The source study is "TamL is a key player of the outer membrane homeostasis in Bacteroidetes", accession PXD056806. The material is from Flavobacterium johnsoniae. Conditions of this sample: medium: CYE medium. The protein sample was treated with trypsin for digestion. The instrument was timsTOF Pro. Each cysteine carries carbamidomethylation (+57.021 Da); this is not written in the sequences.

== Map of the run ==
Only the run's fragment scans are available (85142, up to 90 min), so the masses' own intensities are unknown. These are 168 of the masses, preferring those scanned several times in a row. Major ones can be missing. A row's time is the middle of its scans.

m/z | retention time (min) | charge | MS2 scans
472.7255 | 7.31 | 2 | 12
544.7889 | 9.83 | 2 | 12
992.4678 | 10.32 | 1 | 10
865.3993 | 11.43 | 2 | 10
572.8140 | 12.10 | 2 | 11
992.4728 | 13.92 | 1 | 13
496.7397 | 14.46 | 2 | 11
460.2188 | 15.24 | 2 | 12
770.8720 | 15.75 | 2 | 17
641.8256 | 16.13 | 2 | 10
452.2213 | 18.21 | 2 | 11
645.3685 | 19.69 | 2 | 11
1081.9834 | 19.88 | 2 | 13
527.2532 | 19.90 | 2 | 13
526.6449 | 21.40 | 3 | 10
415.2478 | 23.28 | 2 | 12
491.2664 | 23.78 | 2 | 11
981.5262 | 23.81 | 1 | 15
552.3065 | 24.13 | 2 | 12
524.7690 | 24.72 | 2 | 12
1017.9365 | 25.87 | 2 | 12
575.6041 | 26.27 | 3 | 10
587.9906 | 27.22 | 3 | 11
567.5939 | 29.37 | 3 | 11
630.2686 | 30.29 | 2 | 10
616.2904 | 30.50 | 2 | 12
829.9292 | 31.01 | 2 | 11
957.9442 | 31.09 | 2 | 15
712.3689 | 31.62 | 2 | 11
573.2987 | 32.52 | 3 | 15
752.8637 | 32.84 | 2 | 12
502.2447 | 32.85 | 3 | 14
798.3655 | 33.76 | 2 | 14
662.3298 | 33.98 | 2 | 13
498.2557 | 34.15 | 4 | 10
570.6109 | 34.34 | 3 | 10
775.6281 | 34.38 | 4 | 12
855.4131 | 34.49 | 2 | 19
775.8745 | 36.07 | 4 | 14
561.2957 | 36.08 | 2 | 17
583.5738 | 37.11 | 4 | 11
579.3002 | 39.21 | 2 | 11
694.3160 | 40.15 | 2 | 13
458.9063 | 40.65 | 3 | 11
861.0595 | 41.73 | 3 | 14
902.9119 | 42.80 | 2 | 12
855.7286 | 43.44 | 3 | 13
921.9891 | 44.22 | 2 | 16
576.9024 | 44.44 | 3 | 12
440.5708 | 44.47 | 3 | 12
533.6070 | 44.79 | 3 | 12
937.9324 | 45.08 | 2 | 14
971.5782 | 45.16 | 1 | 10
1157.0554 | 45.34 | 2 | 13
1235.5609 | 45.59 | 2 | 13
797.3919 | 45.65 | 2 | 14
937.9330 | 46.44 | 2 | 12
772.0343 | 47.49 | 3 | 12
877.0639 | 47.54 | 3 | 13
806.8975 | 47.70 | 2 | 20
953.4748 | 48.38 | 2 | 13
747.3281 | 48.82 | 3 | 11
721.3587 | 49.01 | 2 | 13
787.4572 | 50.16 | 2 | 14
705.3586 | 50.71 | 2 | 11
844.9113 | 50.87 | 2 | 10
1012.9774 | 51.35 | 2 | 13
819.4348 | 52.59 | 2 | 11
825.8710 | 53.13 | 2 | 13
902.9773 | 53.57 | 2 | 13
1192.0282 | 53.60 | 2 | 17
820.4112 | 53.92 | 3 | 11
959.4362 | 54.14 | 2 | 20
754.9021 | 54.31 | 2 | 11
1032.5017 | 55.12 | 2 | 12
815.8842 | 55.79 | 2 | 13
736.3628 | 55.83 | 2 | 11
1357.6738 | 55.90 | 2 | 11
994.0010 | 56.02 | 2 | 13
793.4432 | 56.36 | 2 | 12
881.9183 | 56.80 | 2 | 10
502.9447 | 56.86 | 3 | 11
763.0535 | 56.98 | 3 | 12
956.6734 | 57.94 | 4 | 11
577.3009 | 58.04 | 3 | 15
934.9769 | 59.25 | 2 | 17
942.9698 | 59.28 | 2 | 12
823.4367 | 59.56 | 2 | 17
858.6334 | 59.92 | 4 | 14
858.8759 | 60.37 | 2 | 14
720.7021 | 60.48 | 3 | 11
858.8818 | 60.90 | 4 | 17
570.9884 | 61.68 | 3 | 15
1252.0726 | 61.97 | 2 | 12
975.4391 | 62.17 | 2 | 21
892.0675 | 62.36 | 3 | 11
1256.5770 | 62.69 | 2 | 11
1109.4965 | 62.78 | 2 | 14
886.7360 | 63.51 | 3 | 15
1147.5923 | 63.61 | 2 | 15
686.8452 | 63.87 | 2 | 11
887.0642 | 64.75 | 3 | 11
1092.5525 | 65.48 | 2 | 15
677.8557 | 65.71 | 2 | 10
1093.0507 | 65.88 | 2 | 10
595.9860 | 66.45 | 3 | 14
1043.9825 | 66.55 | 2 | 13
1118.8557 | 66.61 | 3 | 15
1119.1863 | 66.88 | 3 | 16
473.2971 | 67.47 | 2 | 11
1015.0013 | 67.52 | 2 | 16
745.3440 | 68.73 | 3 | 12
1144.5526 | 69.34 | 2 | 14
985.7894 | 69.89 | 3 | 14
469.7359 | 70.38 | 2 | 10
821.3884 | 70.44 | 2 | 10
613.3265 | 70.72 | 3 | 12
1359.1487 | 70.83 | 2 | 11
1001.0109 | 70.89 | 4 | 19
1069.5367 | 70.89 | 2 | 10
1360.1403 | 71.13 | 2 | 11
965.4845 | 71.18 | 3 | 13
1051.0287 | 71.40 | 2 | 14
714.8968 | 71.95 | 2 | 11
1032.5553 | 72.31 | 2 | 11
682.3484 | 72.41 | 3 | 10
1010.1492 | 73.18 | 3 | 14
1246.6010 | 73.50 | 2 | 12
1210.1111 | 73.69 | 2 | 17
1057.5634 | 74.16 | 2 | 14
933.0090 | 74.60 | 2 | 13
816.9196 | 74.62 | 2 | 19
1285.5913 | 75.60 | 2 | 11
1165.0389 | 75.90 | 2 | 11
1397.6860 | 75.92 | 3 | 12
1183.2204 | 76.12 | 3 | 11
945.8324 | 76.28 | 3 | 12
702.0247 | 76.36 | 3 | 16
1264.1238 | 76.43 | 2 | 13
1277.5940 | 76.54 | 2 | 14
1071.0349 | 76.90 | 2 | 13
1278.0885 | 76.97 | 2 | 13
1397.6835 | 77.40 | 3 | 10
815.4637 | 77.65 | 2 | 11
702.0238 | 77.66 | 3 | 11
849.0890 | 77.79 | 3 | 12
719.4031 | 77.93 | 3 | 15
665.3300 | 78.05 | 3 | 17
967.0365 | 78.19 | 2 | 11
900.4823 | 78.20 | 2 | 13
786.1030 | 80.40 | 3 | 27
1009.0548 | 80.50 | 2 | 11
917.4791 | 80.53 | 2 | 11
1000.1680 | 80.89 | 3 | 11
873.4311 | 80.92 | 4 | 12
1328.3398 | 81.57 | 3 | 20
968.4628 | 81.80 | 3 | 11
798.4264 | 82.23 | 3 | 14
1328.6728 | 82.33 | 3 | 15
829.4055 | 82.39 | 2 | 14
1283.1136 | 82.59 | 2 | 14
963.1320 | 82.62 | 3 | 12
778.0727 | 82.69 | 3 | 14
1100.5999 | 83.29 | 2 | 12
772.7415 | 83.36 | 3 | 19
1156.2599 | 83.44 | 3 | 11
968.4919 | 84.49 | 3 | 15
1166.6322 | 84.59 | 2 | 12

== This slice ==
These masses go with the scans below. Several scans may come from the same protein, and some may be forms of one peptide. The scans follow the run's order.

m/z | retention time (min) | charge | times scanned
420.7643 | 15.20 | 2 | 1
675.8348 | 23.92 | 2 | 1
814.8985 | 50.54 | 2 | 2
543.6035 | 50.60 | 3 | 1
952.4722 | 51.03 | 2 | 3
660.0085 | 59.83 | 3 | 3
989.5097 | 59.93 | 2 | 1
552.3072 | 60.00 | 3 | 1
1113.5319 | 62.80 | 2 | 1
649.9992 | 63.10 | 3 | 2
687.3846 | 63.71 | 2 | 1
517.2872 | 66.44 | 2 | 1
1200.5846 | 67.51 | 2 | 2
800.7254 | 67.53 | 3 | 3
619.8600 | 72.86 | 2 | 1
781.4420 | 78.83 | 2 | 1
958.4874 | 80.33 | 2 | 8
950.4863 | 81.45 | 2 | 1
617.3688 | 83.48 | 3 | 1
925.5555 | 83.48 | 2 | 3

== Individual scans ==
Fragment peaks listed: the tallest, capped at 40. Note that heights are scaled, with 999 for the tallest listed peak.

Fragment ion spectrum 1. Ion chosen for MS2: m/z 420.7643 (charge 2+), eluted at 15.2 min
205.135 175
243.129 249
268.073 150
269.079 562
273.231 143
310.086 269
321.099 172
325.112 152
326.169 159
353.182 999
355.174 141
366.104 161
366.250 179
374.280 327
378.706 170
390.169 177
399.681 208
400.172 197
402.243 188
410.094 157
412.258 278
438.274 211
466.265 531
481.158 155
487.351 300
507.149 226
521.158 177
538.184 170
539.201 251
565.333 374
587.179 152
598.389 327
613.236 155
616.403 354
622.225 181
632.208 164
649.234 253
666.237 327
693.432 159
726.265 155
ID: [Gln->pyro-Glu]-QLEIVKK
Assignment confidence: 90%
Labelled peaks: 326.169: a3 | 374.280: y3 | 487.351: y4 | 598.389: y5-H2O | 616.403: y5

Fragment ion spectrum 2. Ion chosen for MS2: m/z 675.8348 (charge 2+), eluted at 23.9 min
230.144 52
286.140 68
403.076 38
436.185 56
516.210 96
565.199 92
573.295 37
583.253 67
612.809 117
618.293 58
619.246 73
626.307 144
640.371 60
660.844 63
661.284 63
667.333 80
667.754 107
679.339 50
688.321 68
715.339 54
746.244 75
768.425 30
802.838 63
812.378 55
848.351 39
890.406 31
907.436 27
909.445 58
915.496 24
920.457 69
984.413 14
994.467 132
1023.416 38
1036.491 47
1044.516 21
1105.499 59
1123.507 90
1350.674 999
ID: VKESPVQFECK
Assignment confidence: 90%
Labelled peaks: 436.185: y3 | 583.253: y4 | 626.307: y10++ | 640.371: b6 | 667.333: p-NH3++ | 768.425: b7 | 890.406: y7-NH3 | 907.436: y7 | 915.496: b8 | 994.467: y8 | 1105.499: y9-H2O | 1123.507: y9 | 1350.674: p

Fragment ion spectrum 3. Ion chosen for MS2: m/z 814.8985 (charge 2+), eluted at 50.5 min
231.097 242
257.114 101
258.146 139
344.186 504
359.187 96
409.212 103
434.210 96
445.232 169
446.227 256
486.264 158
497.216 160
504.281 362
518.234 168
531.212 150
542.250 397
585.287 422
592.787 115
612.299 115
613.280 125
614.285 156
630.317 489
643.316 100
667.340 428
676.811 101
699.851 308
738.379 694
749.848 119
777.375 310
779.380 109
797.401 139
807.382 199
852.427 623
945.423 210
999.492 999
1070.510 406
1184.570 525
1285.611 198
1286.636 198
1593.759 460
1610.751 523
ID: TEITNAFNAYQTQK
Assignment confidence: 99%
Labelled peaks: 231.097: b2 | 258.146: y2-NH3 | 344.186: b3 | 359.187: y3-NH3 | 445.232: b4 | 486.264: y4-H2O | 504.281: y4 | 542.250: b5-NH3 | 592.787: y10++ | 612.299: b6-H2O | 613.280: b6-NH3 | 630.317: b6 | 643.316: y11++ | 667.340: y5 | 699.851: y12++ | 738.379: y6 | 777.375: b7 | 852.427: y7 | 945.423: b9-NH3 | 999.492: y8 | 1070.510: y9 | 1184.570: y10 | 1285.611: y11

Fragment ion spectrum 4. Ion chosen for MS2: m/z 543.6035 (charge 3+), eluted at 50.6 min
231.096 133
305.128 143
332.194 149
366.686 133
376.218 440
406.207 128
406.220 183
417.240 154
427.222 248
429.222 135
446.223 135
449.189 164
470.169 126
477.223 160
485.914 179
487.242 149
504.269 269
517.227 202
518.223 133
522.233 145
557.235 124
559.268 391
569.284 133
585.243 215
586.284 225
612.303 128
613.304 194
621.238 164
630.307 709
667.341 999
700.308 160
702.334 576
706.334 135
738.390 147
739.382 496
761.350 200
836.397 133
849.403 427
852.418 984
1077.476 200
Same neutral mass as scan 3, in a different charge state and at about the same time. Shared peaks include that scan's b2, b6, y4, y5 and y7.
ID: TEITNAFNAYQTQK
Assignment confidence: 99%
Labelled peaks: 231.096: b2 | 376.218: y3 | 427.222: b4-H2O | 487.242: y4-NH3 | 504.269: y4 | 559.268: b5 | 612.303: b6-H2O | 630.307: b6 | 667.341: y5 | 852.418: y7

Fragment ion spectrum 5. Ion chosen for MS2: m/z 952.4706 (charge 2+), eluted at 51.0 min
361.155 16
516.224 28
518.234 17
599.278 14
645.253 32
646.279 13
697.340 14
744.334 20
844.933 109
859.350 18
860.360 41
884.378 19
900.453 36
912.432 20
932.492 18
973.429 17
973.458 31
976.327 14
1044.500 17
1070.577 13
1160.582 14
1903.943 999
ID: SQHYEVDIAQSDIVTAK
Assignment confidence: 90%
Labelled peaks: 516.224: b4 | 645.253: b5 | 744.334: b6 | 844.933: y15++ | 859.350: b7 | 900.453: y16-NH3++ | 932.492: y9 | 1903.943: p

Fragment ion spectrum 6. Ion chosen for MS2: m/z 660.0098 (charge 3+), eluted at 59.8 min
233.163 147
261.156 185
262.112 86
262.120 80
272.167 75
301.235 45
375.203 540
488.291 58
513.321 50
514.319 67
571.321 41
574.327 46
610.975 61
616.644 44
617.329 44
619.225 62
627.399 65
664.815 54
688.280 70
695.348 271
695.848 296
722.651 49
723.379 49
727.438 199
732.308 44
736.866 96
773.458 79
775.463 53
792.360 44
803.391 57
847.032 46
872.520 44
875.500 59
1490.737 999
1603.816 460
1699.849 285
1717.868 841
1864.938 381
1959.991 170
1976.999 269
ID: IFNLTGSDEEVAKEAINK
Assignment confidence: 99%
Labelled peaks: 233.163: a2 | 261.156: b2 | 262.120: FN internal | 375.203: b3 | 488.291: b4 | 571.321: b5-H2O | 574.327: y5 | 695.348: y13++ | 695.848: y13++ iso1 | 736.866: y14-H2O++ | 773.458: y7 | 872.520: y8 | 1490.737: y14 | 1603.816: y15 | 1699.849: b16-H2O | 1717.868: b16 | 1864.938: y17

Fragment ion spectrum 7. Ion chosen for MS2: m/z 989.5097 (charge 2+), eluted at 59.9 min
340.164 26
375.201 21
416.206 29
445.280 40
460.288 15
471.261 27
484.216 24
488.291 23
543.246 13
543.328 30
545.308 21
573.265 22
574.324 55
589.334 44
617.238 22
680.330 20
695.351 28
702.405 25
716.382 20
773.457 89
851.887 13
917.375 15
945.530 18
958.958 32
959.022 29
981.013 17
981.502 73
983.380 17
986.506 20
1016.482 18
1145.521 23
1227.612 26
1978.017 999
Same neutral mass as scan 6, at another charge and at about the same time. Shared peaks include that scan's b3, b4, y5, y7 and y13++.
ID: IFNLTGSDEEVAKEAINK
Assignment confidence: 90%
Labelled peaks: 375.201: b3 | 445.280: y4 | 471.261: b4-NH3 | 488.291: b4 | 574.324: y5 | 589.334: b5 | 695.351: y13++ | 773.457: y7 | 981.013: p-NH3++ | 1978.017: p

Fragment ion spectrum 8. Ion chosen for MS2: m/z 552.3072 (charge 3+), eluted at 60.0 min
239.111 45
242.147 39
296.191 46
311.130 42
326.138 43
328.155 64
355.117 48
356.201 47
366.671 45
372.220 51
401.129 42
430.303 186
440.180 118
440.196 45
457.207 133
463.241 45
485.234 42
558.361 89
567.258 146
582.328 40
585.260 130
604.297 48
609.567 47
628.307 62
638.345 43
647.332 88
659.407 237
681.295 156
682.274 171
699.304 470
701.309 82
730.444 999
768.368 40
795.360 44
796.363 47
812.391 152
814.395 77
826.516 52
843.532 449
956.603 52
ID: QQAEQNLIATQGLIK
Assignment confidence: 99%
Labelled peaks: 239.111: b2-H2O | 311.130: b3-NH3 | 430.303: y4 | 440.180: b4-NH3 | 457.207: b4 | 485.234: EQNL internal | 558.361: y5 | 567.258: b5-H2O | 585.260: b5 | 659.407: y6 | 681.295: b6-H2O | 682.274: b6-NH3 | 699.304: b6 | 730.444: y7 | 795.360: b7-NH3 | 812.391: b7 | 826.516: y8-NH3 | 843.532: y8 | 956.603: y9

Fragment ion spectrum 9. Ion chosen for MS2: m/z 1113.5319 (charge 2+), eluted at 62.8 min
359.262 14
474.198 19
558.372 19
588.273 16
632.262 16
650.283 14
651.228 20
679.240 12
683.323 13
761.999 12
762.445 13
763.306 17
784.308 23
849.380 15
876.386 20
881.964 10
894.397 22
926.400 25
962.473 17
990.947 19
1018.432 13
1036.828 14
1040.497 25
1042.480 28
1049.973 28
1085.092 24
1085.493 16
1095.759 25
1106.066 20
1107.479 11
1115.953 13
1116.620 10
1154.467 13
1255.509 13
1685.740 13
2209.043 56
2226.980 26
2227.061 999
ID: GTSGPSYMLMETNQGNQALVK
Assignment confidence: 90%
Labelled peaks: 359.262: y3 | 558.372: y5 | 632.262: b7-H2O | 650.283: b7 | 763.306: b8-H2O | 876.386: b9-H2O | 894.397: b9 | 962.473: y17++ | 1154.467: b11 | 1255.509: b12

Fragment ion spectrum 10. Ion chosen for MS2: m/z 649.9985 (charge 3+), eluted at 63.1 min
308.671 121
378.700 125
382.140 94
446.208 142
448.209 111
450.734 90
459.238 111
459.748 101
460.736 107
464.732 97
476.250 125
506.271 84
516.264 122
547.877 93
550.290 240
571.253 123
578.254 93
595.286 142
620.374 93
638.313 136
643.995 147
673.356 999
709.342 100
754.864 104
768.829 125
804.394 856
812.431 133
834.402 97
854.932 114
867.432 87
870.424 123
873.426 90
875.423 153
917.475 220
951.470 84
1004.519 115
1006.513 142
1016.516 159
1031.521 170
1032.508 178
ID: AKPSYPVSNSLMYSIYK
Assignment confidence: 90%
Labelled peaks: 382.140: MYS internal | 446.208: NSLM internal | 450.734: y7-NH3++ | 459.238: y7++ | 476.250: KPSY internal | 516.264: b10++ | 638.313: b12++ | 643.995: p-H2O+++ | 673.356: y5 | 754.864: b14-NH3++ | 804.394: y6 | 812.431: b8-H2O | 917.475: y7 | 1004.519: y8 | 1031.521: b10

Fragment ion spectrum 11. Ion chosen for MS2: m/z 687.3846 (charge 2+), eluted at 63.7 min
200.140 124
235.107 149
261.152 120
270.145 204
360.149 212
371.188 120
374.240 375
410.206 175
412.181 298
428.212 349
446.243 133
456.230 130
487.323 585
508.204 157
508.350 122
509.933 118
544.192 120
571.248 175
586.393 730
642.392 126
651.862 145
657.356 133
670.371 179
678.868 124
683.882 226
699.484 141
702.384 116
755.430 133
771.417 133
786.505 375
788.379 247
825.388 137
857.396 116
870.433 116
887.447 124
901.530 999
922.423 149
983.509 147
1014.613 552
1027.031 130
ID: ASSNLDSLVIINK
Assignment confidence: 99%
Labelled peaks: 261.152: y2 | 360.149: b4 | 374.240: y3 | 487.323: y4 | 586.393: y5 | 651.862: y12++ | 678.868: p-NH3++ | 699.484: y6 | 786.505: y7 | 788.379: b8 | 870.433: b9-NH3 | 887.447: b9 | 901.530: y8 | 983.509: b10-NH3 | 1014.613: y9

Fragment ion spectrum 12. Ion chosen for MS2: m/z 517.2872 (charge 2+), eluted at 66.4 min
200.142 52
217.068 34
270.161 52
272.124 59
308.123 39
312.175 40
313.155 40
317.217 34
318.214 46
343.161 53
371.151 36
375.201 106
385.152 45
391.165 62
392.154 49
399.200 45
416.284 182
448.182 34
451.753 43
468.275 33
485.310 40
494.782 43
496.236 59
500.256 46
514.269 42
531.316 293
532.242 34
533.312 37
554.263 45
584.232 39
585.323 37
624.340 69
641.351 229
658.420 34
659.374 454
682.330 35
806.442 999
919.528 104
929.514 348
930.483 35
ID: NLFQDVGLK
Assignment confidence: 99%
Labelled peaks: 200.142: a2 | 272.124: DVG internal | 317.217: y3 | 343.161: QDV internal | 375.201: b3 | 416.284: y4 | 451.753: y8-NH3++ | 531.316: y5 | 641.351: y6-H2O | 659.374: y6 | 806.442: y7 | 919.528: y8

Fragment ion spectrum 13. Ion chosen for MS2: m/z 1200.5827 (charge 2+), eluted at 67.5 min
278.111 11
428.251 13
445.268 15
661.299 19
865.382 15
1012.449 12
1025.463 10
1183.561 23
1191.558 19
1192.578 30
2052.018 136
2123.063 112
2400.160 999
ID: NYAPNTGFFNSANTQTNLQLGK
Assignment confidence: 90%
Labelled peaks: 278.111: b2 | 428.251: y4-NH3 | 445.268: y4 | 661.299: b6 | 865.382: b8 | 1012.449: b9 | 1191.558: p-H2O++ | 2052.018: y19 | 2123.063: y20 | 2400.160: p

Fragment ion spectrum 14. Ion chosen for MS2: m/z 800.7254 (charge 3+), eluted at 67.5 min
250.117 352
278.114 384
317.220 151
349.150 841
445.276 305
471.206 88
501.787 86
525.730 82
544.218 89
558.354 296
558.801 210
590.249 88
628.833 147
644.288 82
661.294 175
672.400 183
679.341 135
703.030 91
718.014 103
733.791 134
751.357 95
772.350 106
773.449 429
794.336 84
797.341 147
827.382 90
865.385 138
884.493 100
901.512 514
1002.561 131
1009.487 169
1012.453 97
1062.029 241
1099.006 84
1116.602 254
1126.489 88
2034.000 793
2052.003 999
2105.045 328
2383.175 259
The same neutral mass as scan 13, in a different charge state and at about the same time. Shared peaks include that scan's b2, b6, b8, b9, y4 and y19.
ID: NYAPNTGFFNSANTQTNLQLGK
Assignment confidence: 99%
Labelled peaks: 250.117: a2 | 278.114: b2 | 317.220: y3 | 349.150: b3 | 445.276: y4 | 501.787: y9++ | 558.354: y5 | 558.801: y10++ | 628.833: y12-H2O++ | 661.294: b6 | 672.400: y6 | 773.449: y7 | 865.385: b8 | 884.493: y8-NH3 | 901.512: y8 | 1002.561: y9 | 1012.453: b9 | 1062.029: y20++ | 1116.602: y10 | 1126.489: b10 | 2034.000: y19-H2O | 2052.003: y19 | 2105.045: y20-H2O

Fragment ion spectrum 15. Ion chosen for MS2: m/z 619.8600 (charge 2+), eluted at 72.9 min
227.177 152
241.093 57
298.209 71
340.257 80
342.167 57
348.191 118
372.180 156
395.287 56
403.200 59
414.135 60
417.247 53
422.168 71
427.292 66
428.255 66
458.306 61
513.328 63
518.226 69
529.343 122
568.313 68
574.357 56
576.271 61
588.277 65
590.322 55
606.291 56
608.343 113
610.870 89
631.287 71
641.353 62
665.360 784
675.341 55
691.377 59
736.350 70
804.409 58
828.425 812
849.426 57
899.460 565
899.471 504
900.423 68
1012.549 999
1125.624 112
ID: ILLAYGGGSIFK
Assignment confidence: 99%
Labelled peaks: 227.177: b2 | 340.257: b3 | 348.191: LAY internal | 574.357: b5 | 590.322: y6-H2O | 608.343: y6 | 665.360: y7 | 828.425: y8 | 899.460: y9 | 1012.549: y10 | 1125.624: y11

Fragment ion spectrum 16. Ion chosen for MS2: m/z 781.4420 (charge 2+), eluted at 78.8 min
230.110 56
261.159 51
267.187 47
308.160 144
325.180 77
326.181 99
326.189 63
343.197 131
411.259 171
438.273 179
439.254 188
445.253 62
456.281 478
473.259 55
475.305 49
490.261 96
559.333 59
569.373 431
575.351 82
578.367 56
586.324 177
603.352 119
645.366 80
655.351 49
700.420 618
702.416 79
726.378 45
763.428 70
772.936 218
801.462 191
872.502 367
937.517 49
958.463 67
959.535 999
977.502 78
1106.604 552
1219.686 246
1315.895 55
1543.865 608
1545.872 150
ID: QTLLFSATMPLAIR
Assignment confidence: 99%
Labelled peaks: 230.110: b2 | 261.159: LF internal | 343.197: b3 | 438.273: b4-H2O | 439.254: b4-NH3 | 456.281: b4 | 569.373: y5 | 575.351: a5 | 586.324: b5-NH3 | 603.352: b5 | 700.420: y6 | 772.936: p-NH3++ | 801.462: y7 | 872.502: y8 | 959.535: y9 | 1106.604: y10 | 1219.686: y11

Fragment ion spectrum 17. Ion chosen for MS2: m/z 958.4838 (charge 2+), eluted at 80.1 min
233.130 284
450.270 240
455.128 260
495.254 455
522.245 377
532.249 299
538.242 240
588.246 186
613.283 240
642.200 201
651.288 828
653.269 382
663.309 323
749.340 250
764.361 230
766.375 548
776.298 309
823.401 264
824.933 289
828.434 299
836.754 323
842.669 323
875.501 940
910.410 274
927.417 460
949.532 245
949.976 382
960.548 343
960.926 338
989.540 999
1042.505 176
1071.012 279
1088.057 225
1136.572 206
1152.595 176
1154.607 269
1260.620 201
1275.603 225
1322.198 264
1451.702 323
ID: M[Oxidation]LNFELYNPTNLVFGK
Assignment confidence: 90%
Labelled peaks: 233.130: a2 | 450.270: y4 | 522.245: b4 | 651.288: b5 | 764.361: b6 | 828.434: y14++ | 875.501: y8 | 910.410: b7-NH3 | 927.417: b7 | 949.976: p-NH3++ | 989.540: y9 | 1152.595: y10

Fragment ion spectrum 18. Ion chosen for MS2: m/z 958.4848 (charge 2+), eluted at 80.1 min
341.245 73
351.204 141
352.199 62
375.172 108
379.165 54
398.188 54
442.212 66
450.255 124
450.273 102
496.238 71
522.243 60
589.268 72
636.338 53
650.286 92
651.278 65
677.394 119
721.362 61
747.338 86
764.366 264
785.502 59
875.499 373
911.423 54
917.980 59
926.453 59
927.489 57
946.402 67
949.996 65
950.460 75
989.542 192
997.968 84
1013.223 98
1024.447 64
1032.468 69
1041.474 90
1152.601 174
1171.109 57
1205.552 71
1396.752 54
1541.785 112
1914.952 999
Same precursor as scan 17 and at about the same time. The peaks in common include that scan's b4, b5, b6, y4, y8, y9 and y10.
ID: M[Oxidation]LNFELYNPTNLVFGK
Assignment confidence: 99%
Labelled peaks: 351.204: y3 | 375.172: b3 | 450.273: y4 | 522.243: b4 | 651.278: b5 | 677.394: y6 | 747.338: b6-NH3 | 764.366: b6 | 875.499: y8 | 989.542: y9 | 1024.447: b8-NH3 | 1041.474: b8 | 1152.601: y10 | 1541.785: y13

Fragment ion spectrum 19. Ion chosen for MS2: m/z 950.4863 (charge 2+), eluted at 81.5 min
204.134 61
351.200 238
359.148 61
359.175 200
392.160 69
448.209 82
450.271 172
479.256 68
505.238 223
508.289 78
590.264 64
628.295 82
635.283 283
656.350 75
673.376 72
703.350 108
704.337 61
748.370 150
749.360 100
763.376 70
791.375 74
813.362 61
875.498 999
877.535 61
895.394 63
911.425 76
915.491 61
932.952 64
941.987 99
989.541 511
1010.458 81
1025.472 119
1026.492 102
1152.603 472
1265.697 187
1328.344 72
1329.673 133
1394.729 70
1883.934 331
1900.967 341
Relative to scan 17, this peptide measures about 15.99 Da lighter. Recurring here: that scan's y4, y8, y9 and y10. Moved by the same mass: that scan's b5 to 635.283, b6 to 748.370, b7 to 911.425.
ID: MLNFELYNPTNLVFGK
Assignment confidence: 99%
Labelled peaks: 204.134: y2 | 351.200: y3 | 359.175: b3 | 450.271: y4 | 635.283: b5 | 748.370: b6 | 875.498: y8 | 911.425: b7 | 989.541: y9 | 1025.472: b8 | 1152.603: y10 | 1265.697: y11 | 1394.729: y12

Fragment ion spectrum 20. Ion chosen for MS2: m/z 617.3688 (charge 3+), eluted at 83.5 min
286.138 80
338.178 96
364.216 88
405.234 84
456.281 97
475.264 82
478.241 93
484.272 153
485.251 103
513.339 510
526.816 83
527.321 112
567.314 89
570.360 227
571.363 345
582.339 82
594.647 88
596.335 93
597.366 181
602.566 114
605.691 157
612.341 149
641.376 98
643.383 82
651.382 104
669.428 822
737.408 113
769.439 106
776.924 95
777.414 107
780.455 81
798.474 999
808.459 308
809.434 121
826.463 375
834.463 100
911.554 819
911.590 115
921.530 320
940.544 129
ID: IAEGILQTLIEVGPGIVK
Assignment confidence: 90%
Labelled peaks: 286.138: EVG internal | 456.281: y9++ | 484.272: b5 | 513.339: y5 | 570.360: y6 | 669.428: y7 | 780.455: y8-H2O | 798.474: y8 | 808.459: b8-H2O | 809.434: b8-NH3 | 826.463: b8 | 911.554: y9 | 921.530: b9-H2O

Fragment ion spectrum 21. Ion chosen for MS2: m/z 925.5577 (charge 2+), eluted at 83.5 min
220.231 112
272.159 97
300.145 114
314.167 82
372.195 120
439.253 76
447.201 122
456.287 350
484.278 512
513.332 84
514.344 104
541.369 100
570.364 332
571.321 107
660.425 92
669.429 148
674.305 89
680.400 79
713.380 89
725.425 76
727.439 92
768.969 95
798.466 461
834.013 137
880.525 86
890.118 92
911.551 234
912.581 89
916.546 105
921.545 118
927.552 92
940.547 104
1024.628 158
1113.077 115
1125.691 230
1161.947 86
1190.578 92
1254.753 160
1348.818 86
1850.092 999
Same neutral mass as scan 20, in a different charge state and at about the same time. Recurring here: scan 20's b5, y5, y6, y7, y8, y9 and y9++.
ID: IAEGILQTLIEVGPGIVK
Assignment confidence: 99%
Labelled peaks: 314.167: b3 | 456.287: y9++ | 484.278: b5 | 513.332: y5 | 570.364: y6 | 669.429: y7 | 725.425: b7 | 768.969: y15++ | 798.466: y8 | 911.551: y9 | 916.546: p-H2O++ | 921.545: b9-H2O | 1024.628: y10 | 1125.691: y11 | 1348.818: y13-H2O | 1850.092: p

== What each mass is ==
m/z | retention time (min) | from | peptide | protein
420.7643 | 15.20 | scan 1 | [Gln->pyro-Glu]-QLEIVKK | Outer membrane efflux protein (A5FBD6)
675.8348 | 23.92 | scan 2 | VKESPVQFECK | Conserved protein/domain typically associated with flavoprotein oxygenase DIM6/NTAB family-like protein (A5FJK1)
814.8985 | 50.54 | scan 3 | TEITNAFNAYQTQK | Outer membrane efflux protein (A5FBD6)
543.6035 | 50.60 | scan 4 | TEITNAFNAYQTQK | Outer membrane efflux protein (A5FBD6)
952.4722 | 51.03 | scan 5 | SQHYEVDIAQSDIVTAK | Outer membrane efflux protein (A5FBD6)
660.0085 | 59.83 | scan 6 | IFNLTGSDEEVAKEAINK | NADP-dependent alcohol dehydrogenase (A0A1M5RZC6)
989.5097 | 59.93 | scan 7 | IFNLTGSDEEVAKEAINK | NADP-dependent alcohol dehydrogenase (A0A1M5RZC6)
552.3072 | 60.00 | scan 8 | QQAEQNLIATQGLIK | Outer membrane efflux protein (A5FBD6)
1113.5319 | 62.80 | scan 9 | GTSGPSYMLMETNQGNQALVK | Vacuolar membrane protease (A5FLL2)
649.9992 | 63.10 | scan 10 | AKPSYPVSNSLMYSIYK | Vacuolar membrane protease (A5FLL2)
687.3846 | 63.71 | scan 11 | ASSNLDSLVIINK | Outer membrane efflux protein (A5FBD6)
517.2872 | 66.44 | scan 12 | NLFQDVGLK | Outer membrane efflux protein (A5FBD6)
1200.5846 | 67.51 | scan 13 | NYAPNTGFFNSANTQTNLQLGK | Outer membrane efflux protein (A5FBD6)
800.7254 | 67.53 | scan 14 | NYAPNTGFFNSANTQTNLQLGK | Outer membrane efflux protein (A5FBD6)
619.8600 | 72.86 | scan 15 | ILLAYGGGSIFK | NADP-dependent alcohol dehydrogenase (A0A1M5RZC6)
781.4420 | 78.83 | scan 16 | QTLLFSATMPLAIR | DEAD-box ATP-dependent RNA helicase RhpA (A5FB52)
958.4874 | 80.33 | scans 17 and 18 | M[Oxidation]LNFELYNPTNLVFGK | NADP-dependent alcohol dehydrogenase (A0A1M5RZC6)
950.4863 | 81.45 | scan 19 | MLNFELYNPTNLVFGK | NADP-dependent alcohol dehydrogenase (A0A1M5RZC6)
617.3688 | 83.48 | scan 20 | IAEGILQTLIEVGPGIVK | NADP-dependent alcohol dehydrogenase (A0A1M5RZC6)
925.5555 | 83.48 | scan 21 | IAEGILQTLIEVGPGIVK | NADP-dependent alcohol dehydrogenase (A0A1M5RZC6)

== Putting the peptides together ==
- Scans 1, 3, 4, 5, 8, 11, 12, 13 and 14: 7 peptides of Outer membrane efflux protein (Fjoh_4485, A5FBD6). These scans cover residues 43-59, 78-99, 131-139, 149-168 and 315-343 of its 417 residues.
- Scans 6, 7, 15, 17, 18, 19, 20 and 21: 4 peptides of NADP-dependent alcohol dehydrogenase (SAMN05444388_10952, A0A1M5RZC6). These scans cover residues 1-16, 32-43, 214-231 and 309-326 of its 385 residues.
- Scans 9 and 10: 2 peptides of Vacuolar membrane protease (Fjoh_0871, A5FLL2). These scans cover residues 198-218 and 223-239 of its 799 residues.